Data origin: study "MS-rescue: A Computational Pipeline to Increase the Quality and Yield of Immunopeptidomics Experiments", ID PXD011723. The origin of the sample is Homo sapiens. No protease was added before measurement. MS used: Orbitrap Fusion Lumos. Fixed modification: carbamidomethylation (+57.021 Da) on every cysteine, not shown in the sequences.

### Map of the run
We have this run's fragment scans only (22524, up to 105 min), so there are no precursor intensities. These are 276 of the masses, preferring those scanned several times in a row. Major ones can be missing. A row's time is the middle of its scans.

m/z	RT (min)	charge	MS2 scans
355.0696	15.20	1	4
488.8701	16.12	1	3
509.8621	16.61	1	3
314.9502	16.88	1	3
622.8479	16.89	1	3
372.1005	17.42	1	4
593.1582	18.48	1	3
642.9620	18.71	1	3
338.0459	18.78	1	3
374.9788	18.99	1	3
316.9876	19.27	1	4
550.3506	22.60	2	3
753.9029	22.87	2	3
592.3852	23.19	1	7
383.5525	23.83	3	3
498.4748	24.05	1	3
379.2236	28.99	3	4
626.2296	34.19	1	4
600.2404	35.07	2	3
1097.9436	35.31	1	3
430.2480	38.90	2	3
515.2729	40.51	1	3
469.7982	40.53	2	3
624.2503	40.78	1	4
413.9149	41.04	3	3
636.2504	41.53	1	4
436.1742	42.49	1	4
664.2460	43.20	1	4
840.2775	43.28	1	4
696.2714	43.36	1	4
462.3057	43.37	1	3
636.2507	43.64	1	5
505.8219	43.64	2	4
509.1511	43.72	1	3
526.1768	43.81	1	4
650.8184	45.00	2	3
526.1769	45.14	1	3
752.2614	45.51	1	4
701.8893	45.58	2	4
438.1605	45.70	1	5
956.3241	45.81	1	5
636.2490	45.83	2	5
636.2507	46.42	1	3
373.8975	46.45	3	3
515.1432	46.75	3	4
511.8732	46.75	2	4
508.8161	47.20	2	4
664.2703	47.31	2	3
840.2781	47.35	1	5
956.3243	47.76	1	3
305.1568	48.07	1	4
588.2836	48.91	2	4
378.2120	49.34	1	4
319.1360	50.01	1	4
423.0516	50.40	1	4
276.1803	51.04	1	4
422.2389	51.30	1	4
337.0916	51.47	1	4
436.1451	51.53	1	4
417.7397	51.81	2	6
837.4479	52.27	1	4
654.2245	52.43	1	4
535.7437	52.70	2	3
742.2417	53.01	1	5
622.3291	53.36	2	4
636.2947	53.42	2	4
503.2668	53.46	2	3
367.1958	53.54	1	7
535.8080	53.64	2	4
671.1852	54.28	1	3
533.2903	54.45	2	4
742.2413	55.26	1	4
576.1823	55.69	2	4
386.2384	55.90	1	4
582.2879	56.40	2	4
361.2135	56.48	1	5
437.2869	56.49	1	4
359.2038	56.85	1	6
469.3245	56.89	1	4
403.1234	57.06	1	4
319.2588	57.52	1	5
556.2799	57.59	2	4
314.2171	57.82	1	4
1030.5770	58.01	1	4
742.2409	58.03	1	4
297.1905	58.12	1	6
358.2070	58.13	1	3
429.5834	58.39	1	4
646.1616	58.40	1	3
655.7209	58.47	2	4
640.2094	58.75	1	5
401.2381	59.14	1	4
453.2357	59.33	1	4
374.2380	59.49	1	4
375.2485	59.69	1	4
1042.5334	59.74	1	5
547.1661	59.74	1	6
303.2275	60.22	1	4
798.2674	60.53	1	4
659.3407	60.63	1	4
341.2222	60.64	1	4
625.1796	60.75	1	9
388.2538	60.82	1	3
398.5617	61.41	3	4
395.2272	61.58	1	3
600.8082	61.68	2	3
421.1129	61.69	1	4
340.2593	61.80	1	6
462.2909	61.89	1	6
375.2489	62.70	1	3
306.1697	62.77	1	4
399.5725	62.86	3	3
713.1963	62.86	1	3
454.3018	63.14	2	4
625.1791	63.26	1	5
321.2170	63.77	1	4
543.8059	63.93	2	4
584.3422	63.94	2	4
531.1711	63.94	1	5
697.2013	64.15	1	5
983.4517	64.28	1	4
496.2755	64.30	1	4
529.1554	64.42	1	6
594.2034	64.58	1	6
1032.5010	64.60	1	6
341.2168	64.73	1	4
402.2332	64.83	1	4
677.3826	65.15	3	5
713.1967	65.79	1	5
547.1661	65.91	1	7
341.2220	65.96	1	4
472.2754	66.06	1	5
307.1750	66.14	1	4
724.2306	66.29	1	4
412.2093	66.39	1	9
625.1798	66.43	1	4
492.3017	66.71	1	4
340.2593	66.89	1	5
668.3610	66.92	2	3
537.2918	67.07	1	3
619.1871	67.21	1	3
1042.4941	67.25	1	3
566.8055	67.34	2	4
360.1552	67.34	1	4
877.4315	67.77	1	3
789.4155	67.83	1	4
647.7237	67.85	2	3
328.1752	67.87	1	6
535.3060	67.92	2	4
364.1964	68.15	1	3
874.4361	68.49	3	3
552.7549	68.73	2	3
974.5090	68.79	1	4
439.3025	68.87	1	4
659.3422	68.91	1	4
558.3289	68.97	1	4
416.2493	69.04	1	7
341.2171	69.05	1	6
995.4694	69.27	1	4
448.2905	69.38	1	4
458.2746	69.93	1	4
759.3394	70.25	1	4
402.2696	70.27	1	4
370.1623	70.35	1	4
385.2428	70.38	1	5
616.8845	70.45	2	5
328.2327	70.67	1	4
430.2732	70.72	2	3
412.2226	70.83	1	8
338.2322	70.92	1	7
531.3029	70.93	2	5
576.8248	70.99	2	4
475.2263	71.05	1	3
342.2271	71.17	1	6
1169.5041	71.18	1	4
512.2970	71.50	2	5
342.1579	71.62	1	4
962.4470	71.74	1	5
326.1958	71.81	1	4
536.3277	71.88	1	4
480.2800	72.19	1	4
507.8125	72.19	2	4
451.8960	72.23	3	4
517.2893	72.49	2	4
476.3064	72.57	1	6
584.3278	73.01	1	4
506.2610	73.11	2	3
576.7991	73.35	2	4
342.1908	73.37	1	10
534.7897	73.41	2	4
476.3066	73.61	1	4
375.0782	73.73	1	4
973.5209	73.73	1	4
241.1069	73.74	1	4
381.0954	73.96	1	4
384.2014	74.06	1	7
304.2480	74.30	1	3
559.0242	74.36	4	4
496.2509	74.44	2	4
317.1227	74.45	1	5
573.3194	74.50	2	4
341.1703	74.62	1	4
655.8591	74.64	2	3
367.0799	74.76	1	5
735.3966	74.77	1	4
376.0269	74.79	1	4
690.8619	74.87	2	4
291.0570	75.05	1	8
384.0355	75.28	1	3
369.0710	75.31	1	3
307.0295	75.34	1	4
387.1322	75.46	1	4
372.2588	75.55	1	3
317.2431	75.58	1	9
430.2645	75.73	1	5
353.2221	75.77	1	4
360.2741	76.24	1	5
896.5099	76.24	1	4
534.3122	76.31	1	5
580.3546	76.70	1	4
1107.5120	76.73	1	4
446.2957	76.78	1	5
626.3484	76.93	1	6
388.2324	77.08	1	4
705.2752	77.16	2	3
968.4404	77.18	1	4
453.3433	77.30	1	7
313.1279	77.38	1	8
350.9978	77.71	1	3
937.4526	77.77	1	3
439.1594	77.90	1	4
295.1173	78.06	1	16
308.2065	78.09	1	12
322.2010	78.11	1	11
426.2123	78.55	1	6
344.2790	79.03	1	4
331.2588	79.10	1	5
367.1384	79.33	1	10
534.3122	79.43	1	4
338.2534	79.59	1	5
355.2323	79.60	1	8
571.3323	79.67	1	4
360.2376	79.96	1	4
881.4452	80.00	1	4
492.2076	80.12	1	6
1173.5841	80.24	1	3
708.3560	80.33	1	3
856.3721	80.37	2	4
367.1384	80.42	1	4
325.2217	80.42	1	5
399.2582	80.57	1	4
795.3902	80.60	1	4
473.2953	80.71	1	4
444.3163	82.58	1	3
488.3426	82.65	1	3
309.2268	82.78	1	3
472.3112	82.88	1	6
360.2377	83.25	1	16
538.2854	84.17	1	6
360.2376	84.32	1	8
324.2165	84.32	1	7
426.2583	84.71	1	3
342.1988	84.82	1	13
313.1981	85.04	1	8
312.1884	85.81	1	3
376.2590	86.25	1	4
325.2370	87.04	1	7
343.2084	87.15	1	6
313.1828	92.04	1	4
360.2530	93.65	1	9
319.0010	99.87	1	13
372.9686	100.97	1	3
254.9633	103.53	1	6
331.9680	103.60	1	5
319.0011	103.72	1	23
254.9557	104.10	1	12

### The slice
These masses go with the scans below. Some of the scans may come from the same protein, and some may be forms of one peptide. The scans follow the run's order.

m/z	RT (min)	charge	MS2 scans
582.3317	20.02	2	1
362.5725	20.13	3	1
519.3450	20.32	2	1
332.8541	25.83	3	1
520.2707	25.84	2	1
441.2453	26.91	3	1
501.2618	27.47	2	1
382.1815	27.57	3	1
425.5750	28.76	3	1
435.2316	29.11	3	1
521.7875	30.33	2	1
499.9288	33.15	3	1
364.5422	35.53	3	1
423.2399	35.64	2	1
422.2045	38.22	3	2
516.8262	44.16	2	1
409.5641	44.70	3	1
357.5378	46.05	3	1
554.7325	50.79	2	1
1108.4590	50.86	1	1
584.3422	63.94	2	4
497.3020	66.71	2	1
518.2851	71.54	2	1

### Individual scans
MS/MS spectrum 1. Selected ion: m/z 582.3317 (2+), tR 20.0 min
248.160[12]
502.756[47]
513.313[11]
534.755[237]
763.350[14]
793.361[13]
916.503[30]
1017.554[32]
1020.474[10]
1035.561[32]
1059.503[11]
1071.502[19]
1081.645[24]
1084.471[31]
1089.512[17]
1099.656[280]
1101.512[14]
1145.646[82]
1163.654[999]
Fragment annotation: {"248.160": "y2", "513.313": "b4", "916.503": "b7", "1017.554": "b8", "1035.561": "y8", "1163.654": "p"}
Sequences that fit:
1. KLRDQM(ox)KTK, probability 0.90

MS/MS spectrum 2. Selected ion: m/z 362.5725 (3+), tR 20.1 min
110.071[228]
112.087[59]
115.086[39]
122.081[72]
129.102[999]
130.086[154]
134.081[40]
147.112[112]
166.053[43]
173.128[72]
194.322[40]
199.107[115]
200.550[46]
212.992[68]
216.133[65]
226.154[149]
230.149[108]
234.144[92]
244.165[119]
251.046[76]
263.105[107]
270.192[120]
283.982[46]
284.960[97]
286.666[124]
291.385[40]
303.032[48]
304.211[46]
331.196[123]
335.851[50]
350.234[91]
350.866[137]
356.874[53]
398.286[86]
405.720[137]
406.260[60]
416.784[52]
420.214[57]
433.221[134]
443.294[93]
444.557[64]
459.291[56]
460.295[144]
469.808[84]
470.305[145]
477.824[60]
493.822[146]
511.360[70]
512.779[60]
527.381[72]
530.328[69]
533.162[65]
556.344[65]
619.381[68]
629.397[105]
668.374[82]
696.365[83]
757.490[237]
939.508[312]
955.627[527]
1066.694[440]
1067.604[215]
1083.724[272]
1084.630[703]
Fragment annotation: {"129.102": "y1-H2O", "130.086": "y1-NH3", "147.112": "y1", "173.128": "a2", "226.154": "y2-H2O", "230.149": "y4^2", "244.165": "y2", "331.196": "y3", "443.294": "y8^2", "459.291": "y4", "470.305": "b9^2", "493.822": "y9^2", "530.328": "y5", "629.397": "y6", "757.490": "y7"}
Sequences that fit:
1. VTKKVAKSPK, probability 0.99

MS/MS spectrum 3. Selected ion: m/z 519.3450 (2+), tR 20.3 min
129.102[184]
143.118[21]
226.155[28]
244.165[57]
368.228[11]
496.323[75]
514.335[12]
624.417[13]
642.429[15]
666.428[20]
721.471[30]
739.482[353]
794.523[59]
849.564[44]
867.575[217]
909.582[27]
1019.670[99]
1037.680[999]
Fragment annotation: {"129.102": "y1-H2O", "143.118": "a2", "226.155": "y2-H2O", "244.165": "y2", "368.228": "int PKAA", "496.323": "int PKAAK", "514.335": "y5", "642.429": "y6", "666.428": "b7", "739.482": "y7", "794.523": "b8", "867.575": "y8", "1037.680": "p"}
Sequences that fit:
1. AVKPKAAKPK, probability 0.99

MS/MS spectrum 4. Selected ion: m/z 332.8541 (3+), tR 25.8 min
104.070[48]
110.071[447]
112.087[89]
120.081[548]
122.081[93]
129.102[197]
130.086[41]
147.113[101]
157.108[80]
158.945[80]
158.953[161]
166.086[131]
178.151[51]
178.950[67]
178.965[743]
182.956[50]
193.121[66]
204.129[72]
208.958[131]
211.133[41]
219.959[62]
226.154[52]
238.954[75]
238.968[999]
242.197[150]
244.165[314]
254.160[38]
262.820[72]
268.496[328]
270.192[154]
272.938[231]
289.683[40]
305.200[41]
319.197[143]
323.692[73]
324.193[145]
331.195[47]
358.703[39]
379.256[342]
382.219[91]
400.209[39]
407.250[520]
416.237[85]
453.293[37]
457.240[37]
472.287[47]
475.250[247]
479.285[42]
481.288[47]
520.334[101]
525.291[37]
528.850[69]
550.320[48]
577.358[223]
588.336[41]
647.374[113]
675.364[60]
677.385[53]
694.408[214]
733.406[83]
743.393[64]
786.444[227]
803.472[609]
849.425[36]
Fragment annotation: {"110.071": "immonium H", "112.087": "immonium R-NH3", "120.081": "immonium F", "166.086": "y1", "254.160": "b2", "319.197": "b6^2", "382.219": "b4", "416.237": "b8^2", "453.293": "a5", "481.288": "b5", "677.385": "b7-NH3", "694.408": "b7", "743.393": "y7"}
Sequences that fit:
1. RPAGVRGHF, probability 0.99

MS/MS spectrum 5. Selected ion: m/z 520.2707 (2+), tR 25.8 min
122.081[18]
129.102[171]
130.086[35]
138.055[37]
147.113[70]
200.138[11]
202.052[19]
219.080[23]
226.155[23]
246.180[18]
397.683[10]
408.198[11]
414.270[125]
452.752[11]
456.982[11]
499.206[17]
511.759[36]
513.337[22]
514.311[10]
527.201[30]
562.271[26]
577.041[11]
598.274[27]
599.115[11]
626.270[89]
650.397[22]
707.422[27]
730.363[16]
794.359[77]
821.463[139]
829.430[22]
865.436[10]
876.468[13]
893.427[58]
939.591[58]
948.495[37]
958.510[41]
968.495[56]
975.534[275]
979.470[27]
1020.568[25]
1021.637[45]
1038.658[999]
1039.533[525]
Fragment annotation: {"129.102": "y1-H2O", "130.086": "y1-NH3", "147.113": "y1", "219.080": "b2", "246.180": "y2", "397.683": "b8^2", "408.198": "int NGHV", "414.270": "y4", "499.206": "a5", "511.759": "p-NH3^2", "513.337": "y5", "527.201": "b5", "562.271": "b6-CH4SO", "598.274": "a6", "626.270": "b6", "650.397": "y6", "707.422": "y7", "730.363": "b8-CH4SO", "794.359": "b8", "821.463": "y8", "829.430": "b9-CH4SO", "865.436": "a9", "893.427": "b9", "968.495": "y9", "1039.533": "p"}
Sequences that fit:
1. AM(ox)NGHVPAVK, probability 0.99

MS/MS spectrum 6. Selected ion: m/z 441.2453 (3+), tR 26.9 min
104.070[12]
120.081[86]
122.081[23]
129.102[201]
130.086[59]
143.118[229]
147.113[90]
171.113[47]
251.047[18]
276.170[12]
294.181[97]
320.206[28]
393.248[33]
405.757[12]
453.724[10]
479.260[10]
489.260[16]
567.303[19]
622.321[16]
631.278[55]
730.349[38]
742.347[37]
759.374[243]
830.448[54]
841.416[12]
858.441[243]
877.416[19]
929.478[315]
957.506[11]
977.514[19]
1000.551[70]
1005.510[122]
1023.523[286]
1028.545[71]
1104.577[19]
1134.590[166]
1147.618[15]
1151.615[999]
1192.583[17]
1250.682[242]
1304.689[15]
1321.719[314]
Fragment annotation: {"120.081": "immonium F", "129.102": "y1-H2O", "130.086": "y1-NH3", "143.118": "a2", "147.113": "y1", "171.113": "b2", "276.170": "y2-H2O", "294.181": "y2", "393.248": "y3", "567.303": "y10-H2O^2", "622.321": "y5", "929.478": "b9", "1000.551": "a10", "1005.510": "y9-H2O", "1023.523": "y9", "1028.545": "b10", "1134.590": "y10-NH3", "1151.615": "y10", "1250.682": "y11", "1321.719": "p"}
Sequences that fit:
1. AVKGRSTNDVFK, probability 0.99

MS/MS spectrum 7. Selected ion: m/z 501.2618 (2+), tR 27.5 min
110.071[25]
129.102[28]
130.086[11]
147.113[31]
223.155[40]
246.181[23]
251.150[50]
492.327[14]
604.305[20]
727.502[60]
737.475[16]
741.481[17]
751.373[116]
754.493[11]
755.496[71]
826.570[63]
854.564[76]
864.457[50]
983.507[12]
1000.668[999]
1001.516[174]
Fragment annotation: {"110.071": "immonium H", "129.102": "y1-H2O", "130.086": "y1-NH3", "147.113": "y1", "223.155": "a2", "251.150": "b2", "604.305": "y6", "751.373": "y7", "864.457": "y8", "1001.516": "p"}
Sequences that fit:
1. HLFGGQSQK, probability 0.99

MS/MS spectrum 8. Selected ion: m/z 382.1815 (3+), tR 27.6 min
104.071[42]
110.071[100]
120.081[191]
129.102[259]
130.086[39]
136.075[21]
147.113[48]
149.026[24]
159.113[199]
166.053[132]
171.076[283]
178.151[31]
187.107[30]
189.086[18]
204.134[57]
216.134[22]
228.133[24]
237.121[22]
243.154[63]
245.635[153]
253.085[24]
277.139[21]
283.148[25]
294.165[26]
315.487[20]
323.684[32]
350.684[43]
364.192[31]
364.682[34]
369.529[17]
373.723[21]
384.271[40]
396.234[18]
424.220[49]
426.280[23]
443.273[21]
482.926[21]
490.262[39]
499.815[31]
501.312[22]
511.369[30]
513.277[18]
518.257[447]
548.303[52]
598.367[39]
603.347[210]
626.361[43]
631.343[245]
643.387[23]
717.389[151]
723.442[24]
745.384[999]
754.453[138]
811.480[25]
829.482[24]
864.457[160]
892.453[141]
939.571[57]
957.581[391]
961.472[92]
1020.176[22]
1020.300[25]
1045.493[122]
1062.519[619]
Fragment annotation: {"110.071": "immonium H", "120.081": "immonium F", "166.053": "y1", "189.086": "y2-CH4SO", "253.085": "y2", "277.139": "b2-NH3", "294.165": "b2", "364.192": "b6-H2O^2", "364.682": "b6-NH3^2", "490.262": "a4", "518.257": "b4", "603.347": "a5", "631.343": "b5", "717.389": "a6", "745.384": "b6", "864.457": "a7", "892.453": "b7", "961.472": "b8-H2O"}
Sequences that fit:
1. HRSHLNFSM(ox), probability 0.99

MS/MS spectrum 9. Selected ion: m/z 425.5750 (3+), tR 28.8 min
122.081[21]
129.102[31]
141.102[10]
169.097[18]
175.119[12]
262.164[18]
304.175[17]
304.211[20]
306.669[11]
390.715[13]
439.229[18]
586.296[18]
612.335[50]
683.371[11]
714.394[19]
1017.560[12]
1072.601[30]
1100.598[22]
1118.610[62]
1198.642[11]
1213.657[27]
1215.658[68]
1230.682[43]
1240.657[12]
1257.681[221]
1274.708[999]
Fragment annotation: {"175.119": "y1", "439.229": "y3", "586.296": "y4", "714.394": "y5", "1017.560": "y7", "1072.601": "a8", "1100.598": "b8", "1118.610": "y8", "1274.708": "p"}
Sequences that fit:
1. RTFRKFTYR, probability 0.90

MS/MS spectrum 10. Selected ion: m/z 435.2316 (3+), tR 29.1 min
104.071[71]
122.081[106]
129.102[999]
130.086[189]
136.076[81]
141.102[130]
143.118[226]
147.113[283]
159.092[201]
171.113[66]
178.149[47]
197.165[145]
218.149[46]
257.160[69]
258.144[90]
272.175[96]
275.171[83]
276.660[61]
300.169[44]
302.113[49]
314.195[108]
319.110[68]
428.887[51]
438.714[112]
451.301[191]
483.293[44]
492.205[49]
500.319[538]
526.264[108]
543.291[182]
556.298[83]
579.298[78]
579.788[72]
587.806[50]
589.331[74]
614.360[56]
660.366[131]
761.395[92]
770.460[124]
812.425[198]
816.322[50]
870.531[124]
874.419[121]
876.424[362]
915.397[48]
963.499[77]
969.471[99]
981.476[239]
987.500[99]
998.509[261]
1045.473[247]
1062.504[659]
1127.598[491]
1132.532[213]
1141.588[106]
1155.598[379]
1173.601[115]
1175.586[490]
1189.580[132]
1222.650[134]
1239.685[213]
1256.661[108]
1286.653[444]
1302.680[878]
Fragment annotation: {"129.102": "y1-H2O", "130.086": "y1-NH3", "147.113": "y1", "159.092": "immonium W", "257.160": "y2-H2O", "258.144": "y2-NH3", "275.171": "y2", "438.714": "y7^2", "483.293": "y4-NH3", "500.319": "y4", "526.264": "b4-NH3", "543.291": "b4", "579.788": "y9-NH3^2", "614.360": "y5", "761.395": "y6", "812.425": "y7-CH4SO", "876.424": "y7", "998.509": "y8-CH4SO", "1045.473": "y8-NH3", "1062.504": "y8", "1175.586": "y9"}
Sequences that fit:
1. KLWDM(ox)NPKQK, probability 0.99

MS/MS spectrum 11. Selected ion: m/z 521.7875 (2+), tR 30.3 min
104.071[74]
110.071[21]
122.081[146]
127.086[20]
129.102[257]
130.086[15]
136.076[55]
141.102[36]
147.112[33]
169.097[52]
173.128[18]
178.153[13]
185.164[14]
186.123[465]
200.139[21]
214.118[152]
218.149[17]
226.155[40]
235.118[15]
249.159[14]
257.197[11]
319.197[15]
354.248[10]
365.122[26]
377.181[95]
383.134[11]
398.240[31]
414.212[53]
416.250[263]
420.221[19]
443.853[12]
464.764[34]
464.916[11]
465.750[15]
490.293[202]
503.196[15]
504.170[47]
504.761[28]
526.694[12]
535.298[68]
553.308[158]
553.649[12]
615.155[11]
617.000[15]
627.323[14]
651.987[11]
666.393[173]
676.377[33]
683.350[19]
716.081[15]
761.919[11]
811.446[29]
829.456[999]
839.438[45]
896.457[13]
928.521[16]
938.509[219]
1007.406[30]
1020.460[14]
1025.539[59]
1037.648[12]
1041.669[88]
Fragment annotation: {"110.071": "immonium H", "129.102": "y1-H2O", "130.086": "y1-NH3", "136.076": "immonium Y", "147.112": "y1", "186.123": "a2", "200.139": "y2-H2O", "214.118": "b2", "218.149": "y2", "235.118": "int HP", "319.197": "y3", "377.181": "b3", "398.240": "y4-H2O", "414.212": "int YIH", "416.250": "y4", "464.764": "y8^2", "535.298": "y5-H2O", "553.308": "y5", "627.323": "b5", "666.393": "y6", "811.446": "y7-H2O", "829.456": "y7", "896.457": "b8", "928.521": "y8"}
Sequences that fit:
1. NVYIHPTAK, probability 0.99

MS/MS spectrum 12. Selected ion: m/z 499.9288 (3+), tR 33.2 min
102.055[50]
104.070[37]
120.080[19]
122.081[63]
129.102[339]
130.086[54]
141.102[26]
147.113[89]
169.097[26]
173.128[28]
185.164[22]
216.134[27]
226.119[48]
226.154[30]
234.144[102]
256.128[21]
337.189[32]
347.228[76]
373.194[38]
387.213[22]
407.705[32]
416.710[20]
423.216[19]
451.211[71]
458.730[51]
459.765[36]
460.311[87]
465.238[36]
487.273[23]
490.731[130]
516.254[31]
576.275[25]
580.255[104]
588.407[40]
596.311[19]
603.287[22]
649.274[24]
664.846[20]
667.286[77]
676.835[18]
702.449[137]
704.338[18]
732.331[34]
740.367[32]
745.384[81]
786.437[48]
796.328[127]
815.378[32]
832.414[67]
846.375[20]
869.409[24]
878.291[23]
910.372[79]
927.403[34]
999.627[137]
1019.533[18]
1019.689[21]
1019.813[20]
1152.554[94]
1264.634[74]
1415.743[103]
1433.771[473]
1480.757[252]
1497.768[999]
Fragment annotation: {"102.055": "immonium E", "120.080": "immonium F", "129.102": "y1-H2O", "130.086": "y1-NH3", "147.113": "y1", "216.134": "y2-H2O", "234.144": "y2", "347.228": "y3", "387.213": "b3-CH4SO", "423.216": "a3", "451.211": "b3", "459.765": "y8^2", "460.311": "y4", "516.254": "b4-CH4SO", "576.275": "b9^2", "580.255": "b4", "588.407": "y5", "603.287": "b5-CH4SO", "649.274": "b5-H2O", "667.286": "b5", "702.449": "y6", "732.331": "b6-CH4SO", "796.328": "b6", "846.375": "b7-CH4SO", "910.372": "b7", "1264.634": "b10", "1497.768": "p"}
Sequences that fit:
1. RM(ox)FESENKILSK, probability 0.99

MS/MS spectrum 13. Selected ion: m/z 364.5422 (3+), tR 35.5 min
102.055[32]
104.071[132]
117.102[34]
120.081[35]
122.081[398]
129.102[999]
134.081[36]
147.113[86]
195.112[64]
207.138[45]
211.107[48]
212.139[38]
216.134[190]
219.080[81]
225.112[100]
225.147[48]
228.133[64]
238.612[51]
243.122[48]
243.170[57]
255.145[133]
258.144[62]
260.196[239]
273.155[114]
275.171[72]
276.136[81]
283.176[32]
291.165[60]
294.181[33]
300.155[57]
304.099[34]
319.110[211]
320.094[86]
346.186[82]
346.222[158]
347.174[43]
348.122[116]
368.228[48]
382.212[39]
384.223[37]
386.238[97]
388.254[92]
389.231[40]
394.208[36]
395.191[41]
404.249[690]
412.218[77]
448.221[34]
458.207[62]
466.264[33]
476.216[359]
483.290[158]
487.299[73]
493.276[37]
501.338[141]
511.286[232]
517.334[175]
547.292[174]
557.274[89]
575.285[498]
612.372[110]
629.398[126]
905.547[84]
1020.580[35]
Fragment annotation: {"102.055": "immonium E", "212.139": "b2-CH4SO", "238.612": "b4^2", "243.170": "y2-NH3", "255.145": "int GSK-H2O", "258.144": "int IGS", "260.196": "y2", "273.155": "int GSK", "276.136": "b2", "283.176": "b3-CH4SO", "300.155": "int AEV", "347.174": "b3", "348.122": "int M(ox)AE", "386.238": "y4-H2O", "404.249": "y4", "412.218": "b4-CH4SO", "448.221": "a4", "458.207": "b4-H2O", "476.216": "b4", "511.286": "b5-CH4SO", "517.334": "y5", "547.292": "a5", "557.274": "b5-H2O", "575.285": "b5"}
Sequences that fit:
1. KM(ox)AEVIGSKL, probability 0.99

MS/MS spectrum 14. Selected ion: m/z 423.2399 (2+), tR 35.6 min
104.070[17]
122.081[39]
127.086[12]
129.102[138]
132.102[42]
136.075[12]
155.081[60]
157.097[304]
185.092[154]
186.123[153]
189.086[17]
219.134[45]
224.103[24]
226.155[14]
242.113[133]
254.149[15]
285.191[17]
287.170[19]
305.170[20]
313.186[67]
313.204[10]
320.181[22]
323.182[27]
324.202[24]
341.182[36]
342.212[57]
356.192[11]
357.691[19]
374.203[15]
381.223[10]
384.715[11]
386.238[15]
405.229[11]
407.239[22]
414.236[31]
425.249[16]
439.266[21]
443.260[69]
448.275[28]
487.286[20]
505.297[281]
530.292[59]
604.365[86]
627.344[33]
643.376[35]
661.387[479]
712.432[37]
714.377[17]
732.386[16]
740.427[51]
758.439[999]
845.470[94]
Fragment annotation: {"127.086": "int PG-CO", "132.102": "y1", "155.081": "int PG", "157.097": "a2", "185.092": "b2", "186.123": "int GK", "189.086": "int TS", "219.134": "y2", "224.103": "b3-H2O", "242.113": "b3", "254.149": "int PGV", "285.191": "int VGK", "287.170": "int GKT", "305.170": "b7-H2O^2", "313.186": "a4", "320.181": "y3", "341.182": "b4", "342.212": "int GVGK", "357.691": "b8^2", "374.203": "int GKTS", "386.238": "int VGKT", "414.236": "p-H2O^2", "439.266": "int PGVGK", "448.275": "y4", "487.286": "y5-H2O", "505.297": "y5", "604.365": "y6", "627.344": "b7", "643.376": "y7-H2O", "661.387": "y7", "714.377": "b8", "740.427": "y8-H2O", "758.439": "y8", "845.470": "p"}
Sequences that fit:
1. SPGVGKTSL, probability 0.99

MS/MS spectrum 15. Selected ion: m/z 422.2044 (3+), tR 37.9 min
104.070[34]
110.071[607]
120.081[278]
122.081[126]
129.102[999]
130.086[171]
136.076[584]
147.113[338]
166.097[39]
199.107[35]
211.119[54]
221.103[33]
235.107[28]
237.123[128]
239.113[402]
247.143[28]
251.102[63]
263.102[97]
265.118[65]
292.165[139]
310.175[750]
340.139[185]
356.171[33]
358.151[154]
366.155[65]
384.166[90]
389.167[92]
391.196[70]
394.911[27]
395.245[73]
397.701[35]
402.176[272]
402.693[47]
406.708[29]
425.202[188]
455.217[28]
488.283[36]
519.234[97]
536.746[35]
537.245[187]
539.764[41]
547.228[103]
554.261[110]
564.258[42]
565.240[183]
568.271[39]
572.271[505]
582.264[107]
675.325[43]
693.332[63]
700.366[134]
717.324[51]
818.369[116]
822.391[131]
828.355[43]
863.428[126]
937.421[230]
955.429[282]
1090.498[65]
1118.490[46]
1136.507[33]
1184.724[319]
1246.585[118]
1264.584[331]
Fragment annotation: {"110.071": "immonium H", "120.081": "immonium F", "129.102": "y1-H2O", "130.086": "y1-NH3", "136.076": "immonium Y", "147.113": "y1", "211.119": "a2", "221.103": "b2-H2O", "235.107": "int FD-CO", "237.123": "int TY-CO", "239.113": "b2", "263.102": "int FD", "265.118": "int TY", "292.165": "y2-H2O", "310.175": "y2", "384.166": "b3-H2O", "391.196": "int KFD", "402.176": "b3", "425.202": "y3", "537.245": "a4", "547.228": "b4-H2O", "554.261": "y4-H2O", "565.240": "b4", "572.271": "y4", "675.325": "b5-H2O", "693.332": "b5", "700.366": "y5", "822.391": "b6-H2O", "863.428": "y6", "937.421": "b7-H2O", "955.429": "b7", "1090.498": "a8", "1118.490": "b8"}
Sequences that fit:
1. HTYYKFDYK, probability 0.99

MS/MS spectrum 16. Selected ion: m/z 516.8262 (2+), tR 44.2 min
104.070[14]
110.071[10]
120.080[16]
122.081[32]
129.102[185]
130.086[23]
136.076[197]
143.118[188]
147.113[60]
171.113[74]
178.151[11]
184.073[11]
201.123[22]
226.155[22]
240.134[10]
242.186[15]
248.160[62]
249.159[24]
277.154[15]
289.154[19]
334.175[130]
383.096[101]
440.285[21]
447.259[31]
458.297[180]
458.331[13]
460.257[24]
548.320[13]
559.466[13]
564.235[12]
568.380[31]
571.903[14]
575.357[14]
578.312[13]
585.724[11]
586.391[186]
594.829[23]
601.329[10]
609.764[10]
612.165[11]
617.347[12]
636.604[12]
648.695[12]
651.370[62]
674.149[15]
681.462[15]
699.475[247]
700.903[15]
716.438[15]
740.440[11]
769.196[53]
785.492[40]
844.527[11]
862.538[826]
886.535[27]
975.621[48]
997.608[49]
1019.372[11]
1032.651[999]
Fragment annotation: {"129.102": "y1-H2O", "130.086": "y1-NH3", "136.076": "immonium Y", "143.118": "a2", "147.113": "y1", "171.113": "b2", "226.155": "int KP", "242.186": "int LK", "248.160": "y2", "249.159": "int LY-CO", "277.154": "int LY", "334.175": "b3", "440.285": "y4-H2O", "447.259": "b4", "458.297": "y4", "568.380": "y5-H2O", "575.357": "b5", "586.391": "y5", "681.462": "y6-H2O", "699.475": "y6", "785.492": "b7", "844.527": "y7-H2O", "862.538": "y7", "886.535": "b8", "975.621": "y8"}
Sequences that fit:
1. GLYLKPITK, probability 0.99

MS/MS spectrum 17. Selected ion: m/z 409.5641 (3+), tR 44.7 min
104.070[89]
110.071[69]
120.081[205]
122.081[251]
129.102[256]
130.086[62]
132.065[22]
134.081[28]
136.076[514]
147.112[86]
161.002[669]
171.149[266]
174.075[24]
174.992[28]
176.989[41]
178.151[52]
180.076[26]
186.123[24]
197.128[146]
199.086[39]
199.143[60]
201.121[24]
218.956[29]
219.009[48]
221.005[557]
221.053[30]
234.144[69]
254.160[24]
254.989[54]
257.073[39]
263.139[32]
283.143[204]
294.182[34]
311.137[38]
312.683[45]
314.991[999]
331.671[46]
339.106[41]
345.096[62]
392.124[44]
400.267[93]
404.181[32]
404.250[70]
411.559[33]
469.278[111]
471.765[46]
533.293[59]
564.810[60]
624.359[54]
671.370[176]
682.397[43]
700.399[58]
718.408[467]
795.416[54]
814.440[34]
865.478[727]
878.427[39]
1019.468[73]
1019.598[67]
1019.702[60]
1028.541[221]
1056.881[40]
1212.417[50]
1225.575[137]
Fragment annotation: {"120.081": "immonium F", "129.102": "y1-H2O", "130.086": "y1-NH3", "136.076": "immonium Y", "147.112": "y1", "171.149": "a2", "199.143": "b2", "234.144": "y2", "404.250": "y4", "533.293": "y5", "700.399": "y7-H2O", "718.408": "y7", "865.478": "y8", "1028.541": "y9"}
Sequences that fit:
1. VVYFGKEGLSK, probability 0.99

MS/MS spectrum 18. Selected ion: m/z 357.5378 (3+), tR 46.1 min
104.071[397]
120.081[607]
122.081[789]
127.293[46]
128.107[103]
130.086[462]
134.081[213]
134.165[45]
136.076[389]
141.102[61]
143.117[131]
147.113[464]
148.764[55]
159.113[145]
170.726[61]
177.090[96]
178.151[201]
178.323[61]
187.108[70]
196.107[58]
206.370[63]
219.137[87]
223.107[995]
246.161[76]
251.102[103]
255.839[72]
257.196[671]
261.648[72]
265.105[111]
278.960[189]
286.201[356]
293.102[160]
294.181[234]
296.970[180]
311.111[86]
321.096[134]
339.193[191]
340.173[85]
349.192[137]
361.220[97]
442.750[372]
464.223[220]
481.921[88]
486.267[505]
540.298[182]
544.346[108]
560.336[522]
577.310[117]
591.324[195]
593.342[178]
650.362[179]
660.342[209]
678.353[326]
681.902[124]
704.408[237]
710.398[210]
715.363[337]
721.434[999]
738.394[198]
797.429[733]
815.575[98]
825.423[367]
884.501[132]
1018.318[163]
Fragment annotation: {"120.081": "immonium F", "130.086": "y1-NH3", "136.076": "immonium Y", "147.113": "y1", "159.113": "a2", "187.108": "b2", "294.181": "y2", "361.220": "y6^2", "442.750": "y7^2", "464.223": "int SYGR", "486.267": "y8^2", "704.408": "y6-NH3", "721.434": "y6", "884.501": "y7"}
Sequences that fit:
1. VSYGRLTFK, probability 0.99

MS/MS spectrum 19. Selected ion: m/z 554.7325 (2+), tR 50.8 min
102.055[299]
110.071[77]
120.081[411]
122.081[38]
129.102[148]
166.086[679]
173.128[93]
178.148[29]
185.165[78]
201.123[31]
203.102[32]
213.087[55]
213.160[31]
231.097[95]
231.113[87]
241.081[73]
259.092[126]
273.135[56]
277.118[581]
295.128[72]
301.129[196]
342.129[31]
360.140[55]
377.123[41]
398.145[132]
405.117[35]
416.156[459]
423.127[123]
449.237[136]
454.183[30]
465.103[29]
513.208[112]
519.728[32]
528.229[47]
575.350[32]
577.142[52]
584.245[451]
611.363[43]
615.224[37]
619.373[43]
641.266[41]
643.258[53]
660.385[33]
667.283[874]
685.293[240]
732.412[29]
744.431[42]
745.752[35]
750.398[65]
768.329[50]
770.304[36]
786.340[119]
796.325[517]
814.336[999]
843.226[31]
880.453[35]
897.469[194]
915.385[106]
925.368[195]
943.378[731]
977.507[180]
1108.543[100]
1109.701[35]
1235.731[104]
Fragment annotation: {"102.055": "immonium E", "110.071": "immonium H", "120.081": "immonium F", "166.086": "y1", "203.102": "int TE-CO", "213.087": "int DP", "231.097": "int TE", "241.081": "int EE-H2O", "259.092": "int EE", "273.135": "a2", "277.118": "y2-H2O", "295.128": "y2", "301.129": "b2", "342.129": "int TEE-H2O", "360.140": "int TEE", "398.145": "b3-H2O", "416.156": "b3", "513.208": "b4", "528.229": "int PATEE", "584.245": "b5", "667.283": "b6-H2O", "685.293": "b6", "786.340": "a7", "796.325": "b7-H2O", "814.336": "b7", "915.385": "a8", "925.368": "b8-H2O", "943.378": "b8"}
Sequences that fit:
1. HYDPATEEF, probability 0.99

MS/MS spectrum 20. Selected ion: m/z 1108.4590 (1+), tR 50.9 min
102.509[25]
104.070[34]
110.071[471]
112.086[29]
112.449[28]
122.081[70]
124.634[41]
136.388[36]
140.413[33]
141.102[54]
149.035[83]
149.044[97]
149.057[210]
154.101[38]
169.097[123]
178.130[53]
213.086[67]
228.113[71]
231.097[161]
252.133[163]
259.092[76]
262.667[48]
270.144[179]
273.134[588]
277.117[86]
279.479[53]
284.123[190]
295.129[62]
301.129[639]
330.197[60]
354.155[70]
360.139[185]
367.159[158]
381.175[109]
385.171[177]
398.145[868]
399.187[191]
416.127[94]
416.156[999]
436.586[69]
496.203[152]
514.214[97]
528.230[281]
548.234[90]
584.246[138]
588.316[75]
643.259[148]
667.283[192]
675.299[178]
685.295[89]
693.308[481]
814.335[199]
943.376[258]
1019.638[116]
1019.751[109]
Same neutral mass as scan 19, at another charge and at about the same time. Recurring here: scan 19's b2, b3, b5, b6, b7, b8 and y2.
Fragment annotation: {"110.071": "immonium H", "141.102": "int PA-CO", "169.097": "int PA", "213.086": "int DP", "231.097": "int TE", "252.133": "int PAT-H2O", "259.092": "int EE", "270.144": "int PAT", "273.134": "a2", "277.117": "y2-H2O", "284.123": "int DPA", "295.129": "y2", "301.129": "b2", "360.139": "int TEE", "385.171": "int DPAT", "399.187": "int PATE", "416.156": "b3", "528.230": "int PATEE", "584.246": "b5", "667.283": "b6-H2O", "675.299": "y6-H2O", "685.295": "b6", "693.308": "y6", "814.335": "b7", "943.376": "b8"}
Sequences that fit:
1. HYDPATEEF, probability 0.99

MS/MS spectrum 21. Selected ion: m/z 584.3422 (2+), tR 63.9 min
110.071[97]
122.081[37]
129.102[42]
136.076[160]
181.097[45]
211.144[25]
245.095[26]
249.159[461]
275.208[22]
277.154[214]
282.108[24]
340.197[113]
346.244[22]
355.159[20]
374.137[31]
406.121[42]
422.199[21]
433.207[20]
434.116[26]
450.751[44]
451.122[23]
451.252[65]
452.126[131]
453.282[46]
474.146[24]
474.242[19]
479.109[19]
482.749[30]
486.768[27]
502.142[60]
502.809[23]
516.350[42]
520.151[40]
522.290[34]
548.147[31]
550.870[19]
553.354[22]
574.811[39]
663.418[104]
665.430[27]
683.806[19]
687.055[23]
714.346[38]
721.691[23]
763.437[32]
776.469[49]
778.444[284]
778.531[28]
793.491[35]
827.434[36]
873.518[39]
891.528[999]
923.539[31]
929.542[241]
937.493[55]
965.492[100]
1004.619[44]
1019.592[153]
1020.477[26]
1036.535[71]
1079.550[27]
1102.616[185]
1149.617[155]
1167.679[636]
Fragment annotation: {"129.102": "y1-H2O", "136.076": "immonium Y", "249.159": "a2", "275.208": "y2", "277.154": "b2", "346.244": "y3", "433.207": "int IDFG", "502.809": "y9^2", "516.350": "y5", "663.418": "y6", "778.444": "y7", "873.518": "y8-H2O", "891.528": "y8", "1004.619": "y9", "1167.679": "p"}
Sequences that fit:
1. YIIDFGLAKK, probability 0.99

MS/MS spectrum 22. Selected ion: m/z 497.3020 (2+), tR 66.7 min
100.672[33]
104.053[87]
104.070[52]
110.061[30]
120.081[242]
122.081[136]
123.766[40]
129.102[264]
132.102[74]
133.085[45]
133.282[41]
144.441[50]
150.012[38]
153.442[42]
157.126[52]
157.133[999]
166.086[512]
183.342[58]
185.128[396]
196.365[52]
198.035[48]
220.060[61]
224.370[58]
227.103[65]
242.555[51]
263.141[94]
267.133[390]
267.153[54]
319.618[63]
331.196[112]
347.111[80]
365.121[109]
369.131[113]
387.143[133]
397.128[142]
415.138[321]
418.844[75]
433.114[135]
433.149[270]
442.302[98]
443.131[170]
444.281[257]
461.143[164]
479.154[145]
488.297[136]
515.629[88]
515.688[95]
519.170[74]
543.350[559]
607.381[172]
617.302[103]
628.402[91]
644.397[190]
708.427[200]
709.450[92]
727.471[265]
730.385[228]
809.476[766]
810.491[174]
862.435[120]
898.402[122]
Fragment annotation: {"120.081": "immonium F", "157.133": "a2", "166.086": "y1", "185.128": "b2", "267.133": "y2", "331.196": "int TTK", "442.302": "int TKLV", "444.281": "int LTTK", "488.297": "p-H2O^2", "607.381": "y5", "628.402": "b6", "708.427": "y6", "727.471": "b7", "809.476": "y7"}
Sequences that fit:
1. ALTTKLVTF, probability 0.99

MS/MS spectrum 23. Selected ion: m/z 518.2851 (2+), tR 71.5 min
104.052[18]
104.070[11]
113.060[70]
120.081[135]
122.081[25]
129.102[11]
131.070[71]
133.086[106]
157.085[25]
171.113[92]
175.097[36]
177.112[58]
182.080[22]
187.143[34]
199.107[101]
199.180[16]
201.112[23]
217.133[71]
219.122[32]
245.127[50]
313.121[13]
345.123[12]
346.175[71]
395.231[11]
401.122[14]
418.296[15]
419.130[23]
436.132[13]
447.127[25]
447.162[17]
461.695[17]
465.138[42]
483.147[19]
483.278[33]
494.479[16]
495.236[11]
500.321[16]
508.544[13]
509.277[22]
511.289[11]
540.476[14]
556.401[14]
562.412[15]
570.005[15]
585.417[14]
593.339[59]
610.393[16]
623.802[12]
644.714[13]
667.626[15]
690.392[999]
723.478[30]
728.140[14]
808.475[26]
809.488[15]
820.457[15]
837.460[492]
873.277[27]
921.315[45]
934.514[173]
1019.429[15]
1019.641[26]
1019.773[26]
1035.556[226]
Fragment annotation: {"120.081": "immonium F", "171.113": "a2", "199.107": "b2", "217.133": "int PF-CO", "245.127": "int PF", "346.175": "b3", "509.277": "p-H2O^2", "593.339": "y5", "690.392": "y6", "837.460": "y7", "934.514": "y8", "1035.556": "p"}
Sequences that fit:
1. TPFPFRTGL, probability 0.99

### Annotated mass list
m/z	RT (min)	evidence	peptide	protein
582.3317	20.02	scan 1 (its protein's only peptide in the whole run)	KLRDQM(ox)KTK	EXOC6B (rests on one peptide)
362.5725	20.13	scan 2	VTKKVAKSPK	H1-2
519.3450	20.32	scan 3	AVKPKAAKPK	H1-2 (or a close relative)
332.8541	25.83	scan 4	RPAGVRGHF	FTSJ3
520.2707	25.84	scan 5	AM(ox)NGHVPAVK	ANKHD1
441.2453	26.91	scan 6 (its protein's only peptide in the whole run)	AVKGRSTNDVFK	TEX30 (rests on one peptide)
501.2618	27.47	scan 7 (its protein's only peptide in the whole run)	HLFGGQSQK	KICS2 (rests on one peptide)
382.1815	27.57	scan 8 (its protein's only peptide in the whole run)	HRSHLNFSM(ox)	NUP153 (rests on one peptide)
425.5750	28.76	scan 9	RTFRKFTYR	RPS15
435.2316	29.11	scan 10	KLWDM(ox)NPKQK	TTC3
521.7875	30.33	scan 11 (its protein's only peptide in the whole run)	NVYIHPTAK	GMPPA (rests on one peptide)
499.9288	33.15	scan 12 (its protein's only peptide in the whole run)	RM(ox)FESENKILSK	TARBP1 (rests on one peptide)
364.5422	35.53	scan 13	KM(ox)AEVIGSKL	MDN1
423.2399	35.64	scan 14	SPGVGKTSL	MDN1
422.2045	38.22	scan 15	HTYYKFDYK	EIF3CL (or a close relative)
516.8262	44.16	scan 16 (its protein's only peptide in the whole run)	GLYLKPITK	AKAP17A (rests on one peptide)
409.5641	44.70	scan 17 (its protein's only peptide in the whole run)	VVYFGKEGLSK	CSGALNACT2 (rests on one peptide)
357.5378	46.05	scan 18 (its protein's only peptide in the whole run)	VSYGRLTFK	GLUD2 (or a close relative) (rests on one peptide)
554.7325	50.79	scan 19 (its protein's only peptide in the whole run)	HYDPATEEF	ACOX3 (rests on one peptide)
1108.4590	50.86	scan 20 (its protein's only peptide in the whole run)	HYDPATEEF	ACOX3 (rests on one peptide)
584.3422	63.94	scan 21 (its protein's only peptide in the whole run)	YIIDFGLAKK	CSNK1D (or a close relative) (rests on one peptide)
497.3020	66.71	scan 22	ALTTKLVTF	CRYM
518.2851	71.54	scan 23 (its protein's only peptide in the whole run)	TPFPFRTGL	PAAT (or a close relative) (rests on one peptide)

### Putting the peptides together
- Scans 2 and 3: 2 peptides of Histone H1.2 (H1-2, P16403). These scans cover residues 166-175 and 192-201 of its 213 residues. 1 of the peptides could also come from a close relative.
- Scans 13 and 14: 2 peptides of Midasin (MDN1, Q9NU22). These scans cover residues 592-601 and 1754-1762 of its 5596 residues.